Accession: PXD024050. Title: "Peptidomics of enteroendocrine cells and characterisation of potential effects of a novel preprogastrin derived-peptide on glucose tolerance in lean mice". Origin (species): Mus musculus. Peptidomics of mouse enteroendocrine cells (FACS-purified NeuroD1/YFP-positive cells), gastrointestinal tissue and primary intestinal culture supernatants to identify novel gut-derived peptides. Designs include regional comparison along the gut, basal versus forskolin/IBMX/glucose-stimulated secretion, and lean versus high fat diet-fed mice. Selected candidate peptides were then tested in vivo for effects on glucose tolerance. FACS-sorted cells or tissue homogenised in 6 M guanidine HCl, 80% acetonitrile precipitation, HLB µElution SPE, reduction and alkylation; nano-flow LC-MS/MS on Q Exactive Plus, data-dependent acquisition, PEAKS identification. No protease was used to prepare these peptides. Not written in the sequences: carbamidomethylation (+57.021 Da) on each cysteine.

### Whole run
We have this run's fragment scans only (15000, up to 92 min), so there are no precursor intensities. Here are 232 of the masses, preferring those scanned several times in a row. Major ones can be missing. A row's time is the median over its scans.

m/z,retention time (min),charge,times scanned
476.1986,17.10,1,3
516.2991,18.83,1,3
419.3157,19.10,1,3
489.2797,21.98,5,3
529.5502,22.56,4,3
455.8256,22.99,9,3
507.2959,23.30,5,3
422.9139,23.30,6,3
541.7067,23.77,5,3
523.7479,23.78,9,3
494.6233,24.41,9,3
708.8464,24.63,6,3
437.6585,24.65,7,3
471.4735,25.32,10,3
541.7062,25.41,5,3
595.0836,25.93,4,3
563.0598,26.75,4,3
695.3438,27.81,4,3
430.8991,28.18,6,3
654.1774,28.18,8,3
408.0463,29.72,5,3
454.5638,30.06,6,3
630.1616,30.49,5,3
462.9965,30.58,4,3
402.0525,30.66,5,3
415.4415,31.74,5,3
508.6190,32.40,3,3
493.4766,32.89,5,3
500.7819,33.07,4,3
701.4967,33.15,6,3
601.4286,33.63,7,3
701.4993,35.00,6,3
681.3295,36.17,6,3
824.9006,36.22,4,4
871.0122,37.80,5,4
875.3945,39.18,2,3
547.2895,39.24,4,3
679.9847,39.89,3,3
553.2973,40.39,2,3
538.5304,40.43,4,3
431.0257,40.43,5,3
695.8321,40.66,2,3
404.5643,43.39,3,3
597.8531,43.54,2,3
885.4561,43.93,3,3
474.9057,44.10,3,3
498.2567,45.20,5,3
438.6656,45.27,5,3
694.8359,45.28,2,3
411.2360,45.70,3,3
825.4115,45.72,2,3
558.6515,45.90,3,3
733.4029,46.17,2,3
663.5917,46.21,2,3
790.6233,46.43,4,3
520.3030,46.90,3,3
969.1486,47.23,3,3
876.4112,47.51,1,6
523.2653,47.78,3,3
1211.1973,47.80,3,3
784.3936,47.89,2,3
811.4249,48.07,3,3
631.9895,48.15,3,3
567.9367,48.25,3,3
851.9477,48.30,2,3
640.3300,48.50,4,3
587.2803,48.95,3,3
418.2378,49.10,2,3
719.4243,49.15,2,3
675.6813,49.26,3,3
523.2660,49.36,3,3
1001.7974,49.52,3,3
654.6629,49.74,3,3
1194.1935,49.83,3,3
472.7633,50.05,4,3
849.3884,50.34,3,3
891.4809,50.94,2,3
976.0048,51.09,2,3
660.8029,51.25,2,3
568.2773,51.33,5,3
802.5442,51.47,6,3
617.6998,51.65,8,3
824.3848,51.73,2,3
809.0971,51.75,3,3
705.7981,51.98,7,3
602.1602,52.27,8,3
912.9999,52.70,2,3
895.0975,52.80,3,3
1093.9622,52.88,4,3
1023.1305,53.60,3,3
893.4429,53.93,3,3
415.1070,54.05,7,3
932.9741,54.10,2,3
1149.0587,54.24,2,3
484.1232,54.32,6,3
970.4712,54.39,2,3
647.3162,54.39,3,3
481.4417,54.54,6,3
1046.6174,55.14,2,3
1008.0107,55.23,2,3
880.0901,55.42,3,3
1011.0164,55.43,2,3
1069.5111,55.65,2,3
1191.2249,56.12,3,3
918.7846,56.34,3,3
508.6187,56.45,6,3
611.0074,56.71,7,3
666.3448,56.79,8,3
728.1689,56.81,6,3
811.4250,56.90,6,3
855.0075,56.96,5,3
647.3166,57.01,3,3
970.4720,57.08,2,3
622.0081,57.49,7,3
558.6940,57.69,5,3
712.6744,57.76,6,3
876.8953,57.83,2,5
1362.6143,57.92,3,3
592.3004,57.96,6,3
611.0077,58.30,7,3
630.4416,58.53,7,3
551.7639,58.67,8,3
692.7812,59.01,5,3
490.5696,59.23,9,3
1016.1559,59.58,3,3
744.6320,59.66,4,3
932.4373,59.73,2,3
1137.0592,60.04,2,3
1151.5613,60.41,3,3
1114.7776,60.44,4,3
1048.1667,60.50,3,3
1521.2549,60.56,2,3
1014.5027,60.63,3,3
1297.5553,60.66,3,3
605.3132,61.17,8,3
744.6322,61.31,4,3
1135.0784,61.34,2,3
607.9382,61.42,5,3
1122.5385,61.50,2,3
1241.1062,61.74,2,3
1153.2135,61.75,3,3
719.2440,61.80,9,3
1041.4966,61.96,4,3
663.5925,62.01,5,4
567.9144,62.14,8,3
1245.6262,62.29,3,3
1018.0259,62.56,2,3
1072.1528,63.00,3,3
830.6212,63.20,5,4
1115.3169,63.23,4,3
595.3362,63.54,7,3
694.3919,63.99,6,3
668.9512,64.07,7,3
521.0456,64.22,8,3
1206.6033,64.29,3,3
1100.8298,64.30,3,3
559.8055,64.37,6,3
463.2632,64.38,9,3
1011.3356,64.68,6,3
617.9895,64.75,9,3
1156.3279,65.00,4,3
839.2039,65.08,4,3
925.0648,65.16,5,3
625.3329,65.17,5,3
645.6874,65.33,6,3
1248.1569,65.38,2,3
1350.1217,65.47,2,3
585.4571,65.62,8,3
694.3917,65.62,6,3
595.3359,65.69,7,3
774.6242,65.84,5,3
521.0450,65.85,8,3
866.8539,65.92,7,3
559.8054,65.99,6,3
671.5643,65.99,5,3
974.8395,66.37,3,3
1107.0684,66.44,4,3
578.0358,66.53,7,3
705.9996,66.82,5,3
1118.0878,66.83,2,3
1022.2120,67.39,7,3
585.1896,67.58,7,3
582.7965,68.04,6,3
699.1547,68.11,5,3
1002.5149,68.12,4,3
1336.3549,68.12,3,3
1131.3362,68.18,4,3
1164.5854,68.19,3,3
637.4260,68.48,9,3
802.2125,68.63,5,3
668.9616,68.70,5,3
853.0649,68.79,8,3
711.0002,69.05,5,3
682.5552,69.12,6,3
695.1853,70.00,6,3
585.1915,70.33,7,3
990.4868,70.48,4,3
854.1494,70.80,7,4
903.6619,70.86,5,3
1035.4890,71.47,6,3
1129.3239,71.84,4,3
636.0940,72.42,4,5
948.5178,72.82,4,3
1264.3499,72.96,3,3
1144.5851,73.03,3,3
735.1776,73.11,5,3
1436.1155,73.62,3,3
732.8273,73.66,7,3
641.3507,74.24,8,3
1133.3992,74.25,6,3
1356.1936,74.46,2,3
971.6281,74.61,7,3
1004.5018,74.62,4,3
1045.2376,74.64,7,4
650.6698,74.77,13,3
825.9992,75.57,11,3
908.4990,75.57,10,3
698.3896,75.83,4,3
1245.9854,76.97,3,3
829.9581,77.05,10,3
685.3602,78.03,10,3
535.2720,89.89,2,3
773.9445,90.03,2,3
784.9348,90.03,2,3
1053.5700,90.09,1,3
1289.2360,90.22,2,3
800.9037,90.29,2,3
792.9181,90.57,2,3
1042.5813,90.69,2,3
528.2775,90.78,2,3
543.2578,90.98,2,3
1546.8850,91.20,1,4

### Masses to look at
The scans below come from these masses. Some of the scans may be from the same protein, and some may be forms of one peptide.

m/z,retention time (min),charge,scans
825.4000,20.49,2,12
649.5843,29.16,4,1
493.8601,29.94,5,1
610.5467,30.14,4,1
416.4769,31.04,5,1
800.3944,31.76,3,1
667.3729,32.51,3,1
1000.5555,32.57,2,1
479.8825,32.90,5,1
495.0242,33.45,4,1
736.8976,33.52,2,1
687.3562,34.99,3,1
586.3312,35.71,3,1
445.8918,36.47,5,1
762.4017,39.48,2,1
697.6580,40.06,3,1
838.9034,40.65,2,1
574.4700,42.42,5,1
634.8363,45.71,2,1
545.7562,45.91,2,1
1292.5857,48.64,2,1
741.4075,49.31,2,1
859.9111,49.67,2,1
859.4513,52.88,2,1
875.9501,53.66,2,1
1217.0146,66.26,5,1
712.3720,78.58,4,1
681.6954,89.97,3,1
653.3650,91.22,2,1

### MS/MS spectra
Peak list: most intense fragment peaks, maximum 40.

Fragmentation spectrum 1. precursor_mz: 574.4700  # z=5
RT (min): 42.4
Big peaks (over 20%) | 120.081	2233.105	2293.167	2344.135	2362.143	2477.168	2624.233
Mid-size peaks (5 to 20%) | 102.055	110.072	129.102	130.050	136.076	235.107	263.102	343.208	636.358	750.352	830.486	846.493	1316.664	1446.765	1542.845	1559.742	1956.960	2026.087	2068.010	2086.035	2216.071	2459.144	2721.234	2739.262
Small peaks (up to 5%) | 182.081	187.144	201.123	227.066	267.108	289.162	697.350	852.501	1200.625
Ion assignments: 289.162 y2, 1316.664 y10, 1559.742 y12, 2086.035 y16, 2233.105 y17, 2362.143 y18, 2477.168 y19, 2624.233 y20, 2739.262 y21, 130.050 b1, 2068.010 y16-H2O, 2216.071 y17-NH3, 2344.135 y18-H2O, 2459.144 y19-H2O, 2721.234 y21-H2O, 227.066 b2-H2O, 102.055 a1, 235.107 internal DF-CO, 263.102 internal DF, 120.081 imm(F)
Best match: (+42.01)-SDFDEFERQLNENKQERDKENR (0.90)
Source protein: Splicing factor U2AF 65 kDa subunit (U2af2, P26369)

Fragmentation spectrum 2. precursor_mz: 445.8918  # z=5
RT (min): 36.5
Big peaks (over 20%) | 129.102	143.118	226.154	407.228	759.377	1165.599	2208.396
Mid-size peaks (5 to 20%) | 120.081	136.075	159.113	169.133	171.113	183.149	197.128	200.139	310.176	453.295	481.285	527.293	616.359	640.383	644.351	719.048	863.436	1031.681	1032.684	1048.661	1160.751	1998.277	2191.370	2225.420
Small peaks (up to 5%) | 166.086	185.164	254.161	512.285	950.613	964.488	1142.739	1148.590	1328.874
Ion assignments: 166.086 y1, 512.285 y4, 640.383 y5, 1048.661 y9, 1998.277 y18, 1032.684 b10-NH3, 1160.751 b11-NH3, 2225.420 precursor, 120.081 imm(F)
Best match: KVLGKGKLPKQPVIVKAKFF (0.90)
Source protein: Large ribosomal subunit protein uL15 (Rpl27a, P14115)

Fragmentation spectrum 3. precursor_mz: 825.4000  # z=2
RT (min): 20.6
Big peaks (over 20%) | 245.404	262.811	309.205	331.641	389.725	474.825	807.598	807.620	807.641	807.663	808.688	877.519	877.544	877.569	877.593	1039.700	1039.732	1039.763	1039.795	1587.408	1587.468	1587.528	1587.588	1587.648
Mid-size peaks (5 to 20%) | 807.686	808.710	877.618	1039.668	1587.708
Ion assignments: none made
Best match: no confident match

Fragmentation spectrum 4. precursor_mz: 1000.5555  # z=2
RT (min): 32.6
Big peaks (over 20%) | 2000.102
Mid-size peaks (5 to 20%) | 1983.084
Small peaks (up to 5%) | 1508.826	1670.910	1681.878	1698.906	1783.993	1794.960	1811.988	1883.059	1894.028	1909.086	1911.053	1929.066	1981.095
Ion assignments: 1698.906 b16, 1811.988 b17, 1911.053 b18, 1681.878 b16-NH3, 1794.960 b17-NH3, 1894.028 b18-NH3, 1670.910 a16, 1783.993 a17, 1883.059 a18, 2000.102 precursor
Best match: SRRAEEKIKGVGGACVLVA (0.60)
Source protein: Large ribosomal subunit protein uL15 (Rpl27a, P14115), if the peptide is right

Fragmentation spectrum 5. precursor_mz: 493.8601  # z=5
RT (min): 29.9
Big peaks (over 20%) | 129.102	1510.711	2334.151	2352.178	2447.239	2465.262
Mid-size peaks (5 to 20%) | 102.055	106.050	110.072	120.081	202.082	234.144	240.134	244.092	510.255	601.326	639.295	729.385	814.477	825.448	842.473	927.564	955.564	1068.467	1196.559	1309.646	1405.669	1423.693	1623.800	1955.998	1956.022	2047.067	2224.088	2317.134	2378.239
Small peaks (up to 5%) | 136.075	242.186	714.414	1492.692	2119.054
Ion assignments: 106.050 y1, 234.144 y2, 510.255 y4, 639.295 y5, 1068.467 y8, 1196.559 y9, 1309.646 y10, 1423.693 y11, 1510.711 y12, 1623.800 y13, 2224.088 y18, 2352.178 y19, 242.186 b2, 714.414 b6, 842.473 b7, 955.564 b8, 1956.022 b16, 1405.669 y11-H2O, 1492.692 y12-H2O, 2334.151 y19-H2O, 825.448 b7-NH3, 814.477 a7, 927.564 a8, 2465.262 precursor, 202.082 internal SN, 244.092 internal QD, 102.055 imm(E), 110.072 imm(H), 120.081 imm(F), 136.075 imm(Y)
Best match: IKKTQDQISNIKYHEEFEKS (0.99)
Source protein: LIM and SH3 domain protein 1 (Lasp1, Q61792)

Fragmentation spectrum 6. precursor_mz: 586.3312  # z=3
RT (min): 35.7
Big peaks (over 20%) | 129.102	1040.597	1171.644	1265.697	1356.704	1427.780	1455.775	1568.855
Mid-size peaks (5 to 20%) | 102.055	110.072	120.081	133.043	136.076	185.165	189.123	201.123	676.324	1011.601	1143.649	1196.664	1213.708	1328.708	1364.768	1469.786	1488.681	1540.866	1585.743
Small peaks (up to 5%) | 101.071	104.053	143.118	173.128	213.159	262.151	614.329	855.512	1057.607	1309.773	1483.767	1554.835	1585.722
Ion assignments: 189.123 y2, 1143.649 y12, 614.329 b5, 855.512 b7, 1011.601 b9, 1196.664 b12, 1356.704 b13, 1455.775 b14, 1568.855 b15, 1328.708 a13, 1427.780 a14, 1540.866 a15, 185.165 internal VL-CO, 213.159 internal VL, 102.055 imm(E), 133.043 imm(C(cam))
Best match: RAEEKIKGVGGACVLVA (0.90)
Source protein: Large ribosomal subunit protein uL15 (Rpl27a, P14115)

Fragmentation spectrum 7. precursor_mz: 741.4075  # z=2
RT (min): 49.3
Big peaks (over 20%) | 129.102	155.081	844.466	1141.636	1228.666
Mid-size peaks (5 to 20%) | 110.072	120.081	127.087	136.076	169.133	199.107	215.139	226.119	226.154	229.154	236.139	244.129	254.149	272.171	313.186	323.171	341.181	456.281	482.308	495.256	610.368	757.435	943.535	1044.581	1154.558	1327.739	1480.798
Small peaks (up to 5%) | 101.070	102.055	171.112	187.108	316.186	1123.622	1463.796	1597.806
Ion assignments: 272.171 y2, 482.308 y4, 610.368 y5, 757.435 y6, 844.466 y7, 943.535 y8, 1044.581 y9, 1141.636 y10, 1228.666 y11, 1327.739 y12, 155.081 b2, 254.149 b3, 341.181 b4, 1123.622 y10-H2O, 236.139 b3-H2O, 323.171 b4-H2O, 127.087 a2, 226.154 a3, 313.186 a4, 171.112 internal PT-CO, 187.108 internal VS, 199.107 internal PT, 226.119 internal QP, 101.070 imm(Q), 120.081 imm(F)
Best match: GPVSPTVSFQPLPR (0.99)
Source protein: Mitochondrial antiviral-signaling protein (Mavs, Q8VCF0)

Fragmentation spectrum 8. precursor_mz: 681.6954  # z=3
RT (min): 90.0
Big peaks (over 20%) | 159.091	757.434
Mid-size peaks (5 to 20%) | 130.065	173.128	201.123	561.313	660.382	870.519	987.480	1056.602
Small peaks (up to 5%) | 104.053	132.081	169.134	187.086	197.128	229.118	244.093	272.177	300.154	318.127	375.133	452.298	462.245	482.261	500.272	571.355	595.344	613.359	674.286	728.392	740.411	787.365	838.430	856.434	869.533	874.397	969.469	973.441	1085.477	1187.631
Ion assignments: 462.245 y3, 561.313 y4, 660.382 y5, 757.434 y6, 870.519 y7, 1056.602 y8, 1187.631 y9, 201.123 b2, 500.272 b5, 613.359 b6, 856.434 b8, 987.480 b9, 187.086 y1-H2O, 740.411 y6-NH3, 482.261 b5-H2O, 595.344 b6-H2O, 838.430 b8-H2O, 969.469 b9-H2O, 173.128 a2, 169.134 internal PV-CO, 197.128 internal PV, 229.118 internal LD, 244.093 internal DQ, 300.154 internal LDA, 318.127 internal MW, 375.133 internal DQM, 452.298 internal PVVR, 104.053 imm(M), 159.091 imm(W)
Best match: TVLDAIDQMWLPVVRTW (0.99)
Source protein: Phosphoglycerate mutase 1 (Pgam1, Q9DBJ1)

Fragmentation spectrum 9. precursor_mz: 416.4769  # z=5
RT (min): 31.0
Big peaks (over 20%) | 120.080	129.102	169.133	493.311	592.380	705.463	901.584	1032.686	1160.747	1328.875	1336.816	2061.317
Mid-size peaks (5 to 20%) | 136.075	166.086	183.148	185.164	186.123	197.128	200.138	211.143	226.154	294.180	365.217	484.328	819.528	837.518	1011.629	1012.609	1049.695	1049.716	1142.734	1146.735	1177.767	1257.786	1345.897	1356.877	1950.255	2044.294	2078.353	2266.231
Compared with scan 2, the neutral mass is about 147.07 Da lighter. Shared peaks include that scan's y1. Moved by the same mass: scan 2's y4 to 365.217 (y3 here), y5 to 493.311 (y4 here), y9 to 901.584 (y8 here).
Ion assignments: 166.086 y1, 294.180 y2, 365.217 y3, 493.311 y4, 592.380 y5, 705.463 y6, 901.584 y8, 1950.255 y18, 1049.716 b10, 1177.767 b11, 1012.609 y9-NH3, 211.143 b2-NH3, 1032.686 b10-NH3, 1160.747 b11-NH3, 1356.877 b13-NH3, 2078.353 precursor, 120.080 imm(F)
Best match: KVLGKGKLPKQPVIVKAKF (0.99)
Source protein: Large ribosomal subunit protein uL15 (Rpl27a, P14115)

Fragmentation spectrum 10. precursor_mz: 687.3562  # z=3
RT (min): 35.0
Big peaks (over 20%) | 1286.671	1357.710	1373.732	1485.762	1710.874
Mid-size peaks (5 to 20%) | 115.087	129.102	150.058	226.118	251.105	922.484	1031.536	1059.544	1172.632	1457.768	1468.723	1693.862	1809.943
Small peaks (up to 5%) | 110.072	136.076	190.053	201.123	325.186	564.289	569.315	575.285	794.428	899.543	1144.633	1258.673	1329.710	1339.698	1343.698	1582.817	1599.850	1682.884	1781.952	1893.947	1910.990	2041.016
Ion assignments: 150.058 y1, 251.105 y2, 575.285 y5, 569.315 b6, 794.428 b8, 922.484 b9, 1059.544 b10, 1172.632 b11, 1286.671 b12, 1357.710 b13, 1485.762 b14, 1582.817 b15, 1710.874 b16, 1809.943 b17, 1910.990 b18, 1339.698 b13-H2O, 1693.862 b16-NH3, 115.087 a2, 1144.633 a11, 1258.673 a12, 1329.710 a13, 1457.768 a14, 1682.884 a16, 1781.952 a17, 201.123 internal VT, 226.118 internal PQ, 325.186 internal PQV, 110.072 imm(H)
Best match: AAGVRNPQQHLNAQPQVTM (0.99)
Source protein: Polyadenylate-binding protein 1 (Pabpc1, P29341)

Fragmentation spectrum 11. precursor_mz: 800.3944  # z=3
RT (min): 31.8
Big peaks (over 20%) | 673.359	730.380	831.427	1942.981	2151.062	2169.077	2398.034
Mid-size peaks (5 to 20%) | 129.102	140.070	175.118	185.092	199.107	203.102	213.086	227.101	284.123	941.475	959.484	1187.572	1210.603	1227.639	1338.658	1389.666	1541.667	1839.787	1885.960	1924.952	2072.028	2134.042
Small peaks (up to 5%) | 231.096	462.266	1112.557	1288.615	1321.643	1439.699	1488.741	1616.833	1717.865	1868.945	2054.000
Ion assignments: 175.118 y1, 462.266 y4, 673.359 y6, 730.380 y7, 831.427 y8, 959.484 y9, 1187.572 y12, 1288.615 y13, 1389.666 y14, 1488.741 y15, 1616.833 y16, 1717.865 y17, 1885.960 y19, 1942.981 y20, 2072.028 y21, 2169.077 y22, 231.096 b2, 941.475 y9-H2O, 1868.945 y19-NH3, 2054.000 y21-H2O, 2151.062 y22-H2O, 213.086 b2-H2O, 203.102 a2, 199.107 internal TP, 227.101 internal PE, 284.123 internal PEG
Best match: ETPEGPATKVTTGGNQTGPNSSIR (0.99)
Source protein: Mitochondrial antiviral-signaling protein (Mavs, Q8VCF0)

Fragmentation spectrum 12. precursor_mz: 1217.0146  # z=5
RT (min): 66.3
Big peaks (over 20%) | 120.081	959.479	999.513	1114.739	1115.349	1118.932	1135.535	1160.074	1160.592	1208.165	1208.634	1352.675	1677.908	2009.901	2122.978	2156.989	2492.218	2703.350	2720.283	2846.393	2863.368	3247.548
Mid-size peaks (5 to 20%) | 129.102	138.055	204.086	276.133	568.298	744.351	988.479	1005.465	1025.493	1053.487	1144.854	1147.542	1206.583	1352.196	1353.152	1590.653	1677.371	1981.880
Ion assignments: none made
Best match: none found

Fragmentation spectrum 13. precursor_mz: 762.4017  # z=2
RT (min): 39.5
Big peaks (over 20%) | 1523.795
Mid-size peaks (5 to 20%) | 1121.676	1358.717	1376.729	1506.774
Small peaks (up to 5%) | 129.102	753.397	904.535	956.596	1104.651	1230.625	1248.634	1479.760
Ion assignments: 1121.676 y9, 1230.625 b10, 1358.717 b11, 904.535 y7-NH3, 1104.651 y9-NH3, 753.397 precursor-H2O²⁺, 1523.795 precursor
Best match: (+42.01)-MNDTVTIRTRKF (0.45); alternatively (+42.01)-MNDTVTLRTRKF (0.45)
Source protein: Small ribosomal subunit protein eS24 (Rps24, P62849)

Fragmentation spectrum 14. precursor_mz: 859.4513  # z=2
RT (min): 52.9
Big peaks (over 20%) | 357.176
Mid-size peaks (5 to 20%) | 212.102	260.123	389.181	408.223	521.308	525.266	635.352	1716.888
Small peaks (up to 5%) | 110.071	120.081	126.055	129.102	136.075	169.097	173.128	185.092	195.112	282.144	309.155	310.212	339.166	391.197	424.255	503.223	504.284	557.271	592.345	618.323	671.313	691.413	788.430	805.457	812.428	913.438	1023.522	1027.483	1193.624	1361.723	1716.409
Ion assignments: 260.123 y3, 357.176 y4, 525.266 y6, 913.438 y9, 1027.483 y10, 691.413 b7, 805.457 b8, 1193.624 b11, 1361.723 b13, 339.166 y4-H2O, 788.430 b8-NH3, 169.097 internal PA, 185.092 internal PS, 195.112 internal PP, 212.102 internal PN, 282.144 internal PPS, 309.155 internal PNP, 310.212 internal PVI, 389.181 internal PYQ, 408.223 internal VPNP, 424.255 internal NPVI, 503.223 internal NPYQ, 521.308 internal PNPVI, 557.271 internal PYQPA, 635.352 internal PNPVIN, 136.075 imm(Y)
Best match: AVPNPVINPYQPAPPSG (0.90)
Source protein: Polyadenylate-binding protein 1 (Pabpc1, P29341)

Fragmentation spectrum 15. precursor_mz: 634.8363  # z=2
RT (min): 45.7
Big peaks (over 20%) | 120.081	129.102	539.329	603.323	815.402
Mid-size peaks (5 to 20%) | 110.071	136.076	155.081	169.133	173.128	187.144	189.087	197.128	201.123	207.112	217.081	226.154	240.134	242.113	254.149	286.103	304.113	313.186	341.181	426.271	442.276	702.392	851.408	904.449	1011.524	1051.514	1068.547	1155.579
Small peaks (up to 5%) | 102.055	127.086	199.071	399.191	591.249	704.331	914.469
Ion assignments: 603.323 y5, 815.402 y7, 914.469 y8, 1011.524 y9, 1068.547 y10, 1155.579 y11, 201.123 b2, 1051.514 y10-NH3, 240.134 b3-H2O, 173.128 a2, 127.086 internal GP-CO, 155.081 internal GP, 169.133 internal PV-CO, 197.128 internal PV, 242.113 internal SGP, 254.149 internal GPV, 341.181 internal SGPV, 120.081 imm(F)
Best match: ISGPVPDSPFPR (0.99)
Source protein: Ubiquitin carboxyl-terminal hydrolase 10 (Usp10, P52479)

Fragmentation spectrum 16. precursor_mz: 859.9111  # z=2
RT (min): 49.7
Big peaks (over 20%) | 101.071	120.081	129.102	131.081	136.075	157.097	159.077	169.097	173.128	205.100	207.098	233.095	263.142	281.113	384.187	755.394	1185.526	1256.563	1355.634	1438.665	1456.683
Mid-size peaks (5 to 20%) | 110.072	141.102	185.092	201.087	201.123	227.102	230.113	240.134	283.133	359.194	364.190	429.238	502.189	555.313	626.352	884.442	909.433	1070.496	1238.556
Ion assignments: 263.142 y2, 364.190 y3, 359.194 b3, 555.313 b5, 626.352 b6, 755.394 b7, 884.442 b8, 1070.496 b10, 1185.526 b11, 1256.563 b12, 1355.634 b13, 1456.683 b14, 1238.556 b12-H2O, 1438.665 b14-H2O
Best match: KTEPVAEEGEDAVTML (0.99)
Source protein: Tumor protein D52 (Tpd52, Q62393)

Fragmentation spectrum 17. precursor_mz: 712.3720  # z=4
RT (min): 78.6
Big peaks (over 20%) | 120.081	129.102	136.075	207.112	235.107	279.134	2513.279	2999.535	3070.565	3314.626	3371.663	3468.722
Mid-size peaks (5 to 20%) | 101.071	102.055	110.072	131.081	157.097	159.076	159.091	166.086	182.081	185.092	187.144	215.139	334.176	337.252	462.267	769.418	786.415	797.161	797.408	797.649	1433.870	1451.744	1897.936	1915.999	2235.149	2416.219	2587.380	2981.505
Ion assignments: 182.081 y1, 279.134 y2, 786.415 y6, 1915.999 y16, 2416.219 y20, 2513.279 y21, 235.107 b2, 334.176 b3, 207.112 a2, 157.097 internal PS-CO, 185.092 internal PS, 187.144 internal LT-CO, 215.139 internal LT, 101.071 imm(Q), 102.055 imm(E), 110.072 imm(H), 120.081 imm(F), 136.075 imm(Y), 159.091 imm(W)
Best match: SFVPSWNLTCKDSLLQALKEIHPY (0.90)
Source protein: Apoptosis-associated speck-like protein containing a CARD (Pycard, Q9EPB4)

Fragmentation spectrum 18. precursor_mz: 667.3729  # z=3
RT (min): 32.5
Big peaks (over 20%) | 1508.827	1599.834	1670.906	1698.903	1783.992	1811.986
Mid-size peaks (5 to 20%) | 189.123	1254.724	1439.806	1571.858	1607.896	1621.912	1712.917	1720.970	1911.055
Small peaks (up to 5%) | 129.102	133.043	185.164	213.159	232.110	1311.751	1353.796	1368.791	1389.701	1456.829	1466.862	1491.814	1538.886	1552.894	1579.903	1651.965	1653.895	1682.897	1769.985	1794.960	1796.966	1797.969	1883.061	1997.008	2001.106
Against scan 6, this peptide measures about 243.13 Da heavier. Shared peaks include that scan's y2. Moved by the same mass: that scan's b9 to 1254.724 (b11 here), b12 to 1439.806 (b14 here), b13 to 1599.834 (b15 here), b14 to 1698.903 (b16 here), b15 to 1811.986 (b17 here).
Ion assignments: 189.123 y2, 1254.724 b11, 1311.751 b12, 1439.806 b14, 1599.834 b15, 1698.903 b16, 1811.986 b17, 1911.055 b18, 1794.960 b17-NH3, 1670.906 a16, 1783.992 a17, 1883.061 a18, 185.164 internal VL-CO, 213.159 internal VL, 133.043 imm(C(cam))
Best match: SRRAEEKIKGVGGACVLVA (0.90)
Source protein: Large ribosomal subunit protein uL15 (Rpl27a, P14115)

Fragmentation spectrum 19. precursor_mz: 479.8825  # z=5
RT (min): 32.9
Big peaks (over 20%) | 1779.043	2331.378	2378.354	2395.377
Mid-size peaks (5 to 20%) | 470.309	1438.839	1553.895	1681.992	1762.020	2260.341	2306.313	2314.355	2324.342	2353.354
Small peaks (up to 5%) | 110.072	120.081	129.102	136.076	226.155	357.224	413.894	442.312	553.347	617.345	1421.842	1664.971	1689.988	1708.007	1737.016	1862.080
Ion assignments: 1553.895 y13, 1681.992 y14, 1779.043 y15, 357.224 b3, 470.309 b4, 617.345 b5, 1421.842 y12-NH3, 1664.971 y14-NH3, 1762.020 y15-NH3, 1862.080 y16-CH4SO, 120.081 b2-NH3²⁺, 553.347 b5-CH4SO, 442.312 a4, 2395.377 precursor
Best match: RVTIM(+15.99)PKDIQLARRIRGERA (0.90)
Source protein: Histone H3.3 (H3-3a, P84244) (or a close relative)

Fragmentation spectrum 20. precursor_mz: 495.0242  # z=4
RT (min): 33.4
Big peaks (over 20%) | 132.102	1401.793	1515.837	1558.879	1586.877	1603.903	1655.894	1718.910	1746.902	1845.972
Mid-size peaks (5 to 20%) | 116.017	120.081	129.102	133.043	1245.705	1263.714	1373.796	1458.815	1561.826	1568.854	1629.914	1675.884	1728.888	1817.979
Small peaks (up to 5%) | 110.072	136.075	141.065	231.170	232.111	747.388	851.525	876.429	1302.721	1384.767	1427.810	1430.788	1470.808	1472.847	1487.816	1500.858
Ion assignments: 132.102 y1, 231.170 y2, 747.388 b6, 876.429 b7, 1245.705 b10, 1302.721 b11, 1401.793 b12, 1458.815 b13, 1515.837 b14, 1586.877 b15, 1746.902 b16, 1845.972 b17, 1384.767 b12-NH3, 1568.854 b15-H2O, 1728.888 b16-H2O, 1373.796 a12, 1558.879 a15, 1718.910 a16, 1817.979 a17, 120.081 imm(F), 133.043 imm(C(cam))
Best match: FSRRAEEKIKGVGGACVL (0.99)
Source protein: Large ribosomal subunit protein uL15 (Rpl27a, P14115)

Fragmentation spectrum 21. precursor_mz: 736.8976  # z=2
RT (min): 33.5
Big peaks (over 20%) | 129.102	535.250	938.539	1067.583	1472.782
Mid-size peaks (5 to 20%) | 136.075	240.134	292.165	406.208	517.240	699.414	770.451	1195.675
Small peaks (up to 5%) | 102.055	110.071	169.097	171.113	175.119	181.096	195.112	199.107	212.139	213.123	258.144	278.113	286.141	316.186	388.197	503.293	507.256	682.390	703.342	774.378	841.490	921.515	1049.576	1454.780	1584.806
Ion assignments: 175.119 y1, 503.293 y4, 699.414 y6, 770.451 y7, 841.490 y8, 938.539 y9, 1067.583 y10, 1195.675 y11, 278.113 b3, 406.208 b4, 535.250 b5, 703.342 b7, 774.378 b8, 682.390 y6-NH3, 921.515 y9-NH3, 1049.576 y10-H2O, 388.197 b4-H2O, 517.240 b5-H2O, 507.256 a5, 1472.782 precursor, 169.097 internal PA, 240.134 internal PAA, 258.144 internal KE, 292.165 internal YK, 102.055 imm(E), 136.075 imm(Y)
Best match: GGYKEPAAPVSIQR (0.99)
Source protein: LIM and SH3 domain protein 1 (Lasp1, Q61792)

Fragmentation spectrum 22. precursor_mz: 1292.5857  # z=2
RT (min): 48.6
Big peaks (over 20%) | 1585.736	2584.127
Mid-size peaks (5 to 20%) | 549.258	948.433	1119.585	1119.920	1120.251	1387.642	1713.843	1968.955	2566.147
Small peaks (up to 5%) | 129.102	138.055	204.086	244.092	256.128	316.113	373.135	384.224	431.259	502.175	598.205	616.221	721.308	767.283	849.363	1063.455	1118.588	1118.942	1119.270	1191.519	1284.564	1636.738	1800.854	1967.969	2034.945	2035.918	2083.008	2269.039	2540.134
Ion assignments: 549.258 y4, 721.308 y6, 849.363 y7, 948.433 y8, 1063.455 y9, 1191.519 y10, 1387.642 y12, 1585.736 y14, 1713.843 y15, 1800.854 y16, 1968.955 y18, 2083.008 y19, 2269.039 y21, 316.113 b3, 373.135 b4, 502.175 b5, 616.221 b6, 1636.738 b16, 2035.918 b20, 598.205 b6-H2O, 767.283 b8-NH3, 244.092 internal GEG, 256.128 internal PAS, 384.224 internal PASK
Best match: (+42.01)-SGEGENPASKPTPVQDVQGDGRWM (0.99)
Source protein: Platelet-activating factor acetylhydrolase IB subunit alpha1 (Pafah1b3, Q61205)

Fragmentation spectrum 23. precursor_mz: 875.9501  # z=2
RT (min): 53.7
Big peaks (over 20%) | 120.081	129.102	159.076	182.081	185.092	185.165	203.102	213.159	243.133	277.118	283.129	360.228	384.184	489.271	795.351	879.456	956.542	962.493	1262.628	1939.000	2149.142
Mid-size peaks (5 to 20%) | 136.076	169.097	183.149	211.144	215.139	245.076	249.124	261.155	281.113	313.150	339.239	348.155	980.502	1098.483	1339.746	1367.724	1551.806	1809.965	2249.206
Ion assignments: 182.081 y1, 283.129 y2, 795.351 y8, 1262.628 y12, 213.159 b2, 360.228 b3, 489.271 b4, 956.542 b8, 1367.724 b13, 1551.806 b15-H2O, 185.165 a2, 183.149 internal PL-CO, 185.092 internal TT-H2O, 203.102 internal TT, 211.144 internal PL, 249.124 internal FE-CO, 277.118 internal FE, 339.239 internal PLK, 120.081 imm(F), 136.076 imm(Y)
Best match: LVFEPLKEPGEGATTY (0.90)
Source protein: Ig-like domain-containing protein (Q9DCD9)

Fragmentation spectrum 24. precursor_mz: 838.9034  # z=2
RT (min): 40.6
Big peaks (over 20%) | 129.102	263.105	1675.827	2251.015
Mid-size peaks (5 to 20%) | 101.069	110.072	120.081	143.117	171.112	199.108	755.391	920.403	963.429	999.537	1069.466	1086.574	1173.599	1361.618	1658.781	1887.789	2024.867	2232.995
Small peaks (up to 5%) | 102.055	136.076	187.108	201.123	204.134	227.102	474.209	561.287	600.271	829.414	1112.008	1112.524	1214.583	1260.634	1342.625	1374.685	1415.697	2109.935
Ion assignments: 204.134 y2, 561.287 y5, 999.537 y9, 1086.574 y10, 1173.599 y11, 1260.634 y12, 1374.685 y13, 129.102 y1-H2O, 187.108 y2-NH3, 102.055 imm(E)
Best match: SSQNSSSPEVIEDIGK (0.90)
Source protein: Immunity-related GTPase family M protein 3 (Igtp, Q9DCE9)

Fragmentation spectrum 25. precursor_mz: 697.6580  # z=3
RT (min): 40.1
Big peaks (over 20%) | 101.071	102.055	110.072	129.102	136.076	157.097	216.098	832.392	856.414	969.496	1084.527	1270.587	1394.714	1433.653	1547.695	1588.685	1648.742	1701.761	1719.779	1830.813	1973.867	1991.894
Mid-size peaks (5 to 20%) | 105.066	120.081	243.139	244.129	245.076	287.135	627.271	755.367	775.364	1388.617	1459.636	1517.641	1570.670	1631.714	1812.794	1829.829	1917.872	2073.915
Ion assignments: 627.271 y5, 755.367 y6, 856.414 y7, 969.496 y8, 1084.527 y9, 1270.587 y11, 1433.653 y12, 1547.695 y13, 1648.742 y14, 1719.779 y15, 1991.894 y18, 157.097 b2, 244.129 b3, 1830.813 b17, 1631.714 y14-NH3, 1701.761 y15-H2O, 1829.829 y16-H2O, 1973.867 y18-H2O, 129.102 a2, 216.098 internal SQ, 245.076 internal ED, 287.135 internal SQA, 101.071 imm(Q), 102.055 imm(E), 110.072 imm(H), 136.076 imm(Y)
Best match: VGSQATNYGEDLTKNHDEL (0.99)
Source protein: Reticulocalbin-1 (Rcn1, Q05186)

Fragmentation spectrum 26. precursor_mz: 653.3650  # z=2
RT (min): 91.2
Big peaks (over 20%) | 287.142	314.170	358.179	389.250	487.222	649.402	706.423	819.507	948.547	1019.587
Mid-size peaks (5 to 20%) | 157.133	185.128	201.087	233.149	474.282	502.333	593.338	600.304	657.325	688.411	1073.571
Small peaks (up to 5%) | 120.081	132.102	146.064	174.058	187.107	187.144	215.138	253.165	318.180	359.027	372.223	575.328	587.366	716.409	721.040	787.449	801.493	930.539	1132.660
Ion assignments: 132.102 y1, 233.149 y2, 389.250 y3, 502.333 y4, 649.402 y5, 706.423 y6, 819.507 y7, 948.547 y8, 1019.587 y9, 1132.660 y10, 174.058 b1, 287.142 b2, 358.179 b3, 487.222 b4, 600.304 b5, 657.325 b6, 1073.571 b9, 215.138 y2-H2O, 372.223 y3-NH3, 688.411 y6-H2O, 801.493 y7-H2O, 930.539 y8-H2O, 146.064 a1, 157.133 internal LA-CO, 185.128 internal LA, 201.087 internal AE, 314.170 internal LAE, 318.180 internal LGF, 474.282 internal GFIR, 120.081 imm(F)
Best match: (+42.01)-MLAELGFIRTI (0.99)
Source protein: Probable ATP-dependent RNA helicase DDX27 (Ddx27, Q921N6)

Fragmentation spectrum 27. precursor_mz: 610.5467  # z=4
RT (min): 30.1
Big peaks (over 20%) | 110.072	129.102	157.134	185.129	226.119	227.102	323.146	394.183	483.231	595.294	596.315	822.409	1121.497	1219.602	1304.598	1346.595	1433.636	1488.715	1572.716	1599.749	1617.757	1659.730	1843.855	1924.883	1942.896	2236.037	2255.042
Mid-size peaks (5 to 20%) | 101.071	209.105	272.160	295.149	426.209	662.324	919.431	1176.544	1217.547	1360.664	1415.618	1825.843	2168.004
Ion assignments: 426.209 y5, 483.231 y6, 596.315 y7, 822.409 y9, 1942.896 y18, 2168.004 y20, 2255.042 y21, 185.129 b2, 272.160 b3, 1360.664 b12, 1488.715 b13, 1617.757 b14, 1843.855 b16, 1924.883 y18-H2O, 1599.749 b14-H2O, 1825.843 b16-H2O, 157.134 a2, 209.105 internal AH, 226.119 internal PQ, 227.102 internal EP, 323.146 internal GGAH, 101.071 imm(Q), 110.072 imm(H)
Best match: ALSPQPSREHQEQEPELGGAHAA (0.90)
Source protein: Mitochondrial antiviral-signaling protein (Mavs, Q8VCF0)

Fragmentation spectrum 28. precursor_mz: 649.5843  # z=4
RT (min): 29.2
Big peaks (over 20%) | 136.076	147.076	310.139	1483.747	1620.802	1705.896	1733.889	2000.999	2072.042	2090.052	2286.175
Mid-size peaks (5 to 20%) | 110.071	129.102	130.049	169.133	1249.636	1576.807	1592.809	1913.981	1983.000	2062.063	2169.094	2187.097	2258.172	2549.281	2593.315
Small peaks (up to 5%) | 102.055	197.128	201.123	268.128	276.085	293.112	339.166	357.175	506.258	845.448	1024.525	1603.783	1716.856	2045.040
Ion assignments: 147.076 y1, 310.139 y2, 506.258 y4, 1024.525 b8, 1249.636 b10, 1483.747 b12, 1620.802 b13, 1733.889 b14, 2090.052 b18, 2187.097 b19, 2286.175 b20, 130.049 y1-NH3, 293.112 y2-NH3, 1603.783 b13-NH3, 1716.856 b14-NH3, 1913.981 b16-H2O, 2000.999 b17-H2O, 2072.042 b18-H2O, 2169.094 b19-H2O, 1592.809 a13, 1705.896 a14, 2062.063 a18, 2258.172 a20, 169.133 internal PV-CO, 197.128 internal PV, 357.175 internal PTSA, 102.055 imm(E), 110.071 imm(H), 136.076 imm(Y)
Best match: RRPTEQQQPQPHHIPTSAPVYQ (0.90)
Source protein: LIM and SH3 domain protein 1 (Lasp1, Q61792)

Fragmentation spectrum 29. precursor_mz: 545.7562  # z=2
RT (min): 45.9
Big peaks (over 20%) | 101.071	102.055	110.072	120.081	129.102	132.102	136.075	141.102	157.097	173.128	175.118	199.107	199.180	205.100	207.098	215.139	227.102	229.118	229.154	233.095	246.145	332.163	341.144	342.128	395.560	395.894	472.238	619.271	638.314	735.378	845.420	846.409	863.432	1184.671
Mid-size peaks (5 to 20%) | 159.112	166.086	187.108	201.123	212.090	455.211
Ion assignments: 132.102 y1, 246.145 y2, 472.238 y4, 233.095 b2, 332.163 b3, 619.271 b6, 229.118 y2-NH3, 455.211 y4-NH3, 205.100 a2, 341.144 internal PEN, 102.055 imm(E)
Best match: TMVADTPENL (0.99)
Source protein: LIM and SH3 domain protein 1 (Lasp1, Q61792)

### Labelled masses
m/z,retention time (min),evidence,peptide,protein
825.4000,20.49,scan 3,unknown,-
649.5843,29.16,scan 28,RRPTEQQQPQPHHIPTSAPVYQ,Lasp1
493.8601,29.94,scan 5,IKKTQDQISNIKYHEEFEKS,Lasp1
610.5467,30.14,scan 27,ALSPQPSREHQEQEPELGGAHAA,Mavs
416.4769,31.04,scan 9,KVLGKGKLPKQPVIVKAKF,Rpl27a
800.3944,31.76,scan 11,ETPEGPATKVTTGGNQTGPNSSIR,Mavs
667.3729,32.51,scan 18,SRRAEEKIKGVGGACVLVA,Rpl27a
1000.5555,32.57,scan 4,SRRAEEKIKGVGGACVLVA (uncertain),"Rpl27a, if the peptide is right"
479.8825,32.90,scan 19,RVTIM(+15.99)PKDIQLARRIRGERA,H3-3a (or a close relative)
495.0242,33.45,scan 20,FSRRAEEKIKGVGGACVL,Rpl27a
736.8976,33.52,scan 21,GGYKEPAAPVSIQR,Lasp1
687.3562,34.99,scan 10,AAGVRNPQQHLNAQPQVTM,Pabpc1
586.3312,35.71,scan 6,RAEEKIKGVGGACVLVA,Rpl27a
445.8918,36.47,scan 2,KVLGKGKLPKQPVIVKAKFF,Rpl27a
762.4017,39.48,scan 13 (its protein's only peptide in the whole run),(+42.01)-MNDTVTIRTRKF (I or L uncertain),Rps24 (rests on one peptide)
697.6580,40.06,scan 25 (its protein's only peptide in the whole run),VGSQATNYGEDLTKNHDEL,Rcn1 (rests on one peptide)
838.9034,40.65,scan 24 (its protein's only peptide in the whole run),SSQNSSSPEVIEDIGK,Igtp (rests on one peptide)
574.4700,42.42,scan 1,(+42.01)-SDFDEFERQLNENKQERDKENR,U2af2
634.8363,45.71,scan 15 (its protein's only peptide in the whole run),ISGPVPDSPFPR,Usp10 (rests on one peptide)
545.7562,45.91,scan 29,TMVADTPENL,Lasp1
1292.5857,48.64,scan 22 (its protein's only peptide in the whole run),(+42.01)-SGEGENPASKPTPVQDVQGDGRWM,Pafah1b3 (rests on one peptide)
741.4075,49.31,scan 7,GPVSPTVSFQPLPR,Mavs
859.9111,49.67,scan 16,KTEPVAEEGEDAVTML,Tpd52
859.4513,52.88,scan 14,AVPNPVINPYQPAPPSG,Pabpc1
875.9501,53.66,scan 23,LVFEPLKEPGEGATTY,Ig-like domain-containing protein (Q9DCD9)
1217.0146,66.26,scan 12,unknown,-
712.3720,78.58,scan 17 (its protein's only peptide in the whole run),SFVPSWNLTCKDSLLQALKEIHPY,Pycard (rests on one peptide)
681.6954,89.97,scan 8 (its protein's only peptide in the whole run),TVLDAIDQMWLPVVRTW,Pgam1 (rests on one peptide)
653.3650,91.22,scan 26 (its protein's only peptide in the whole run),(+42.01)-MLAELGFIRTI,Ddx27 (rests on one peptide)

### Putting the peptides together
- Scans 2, 6, 9, 18 and 20: 5 peptides of Large ribosomal subunit protein uL15 (Rpl27a, P14115). These scans cover residues 110-148 of its 148 residues. Scan 4 may belong here too.
- Scans 5, 21, 28 and 29: 4 peptides of LIM and SH3 domain protein 1 (Lasp1, Q61792). These scans cover residues 63-72, 110-129, 153-174 and 186-199 of its 263 residues.
- Scans 7, 11 and 27: 3 peptides of Mitochondrial antiviral-signaling protein (Mavs, Q8VCF0). These scans cover residues 184-206, 217-230 and 363-386 of its 503 residues.
- Scans 10 and 14: 2 peptides of Polyadenylate-binding protein 1 (Pabpc1, P29341). These scans cover residues 391-407 and 514-532 of its 636 residues.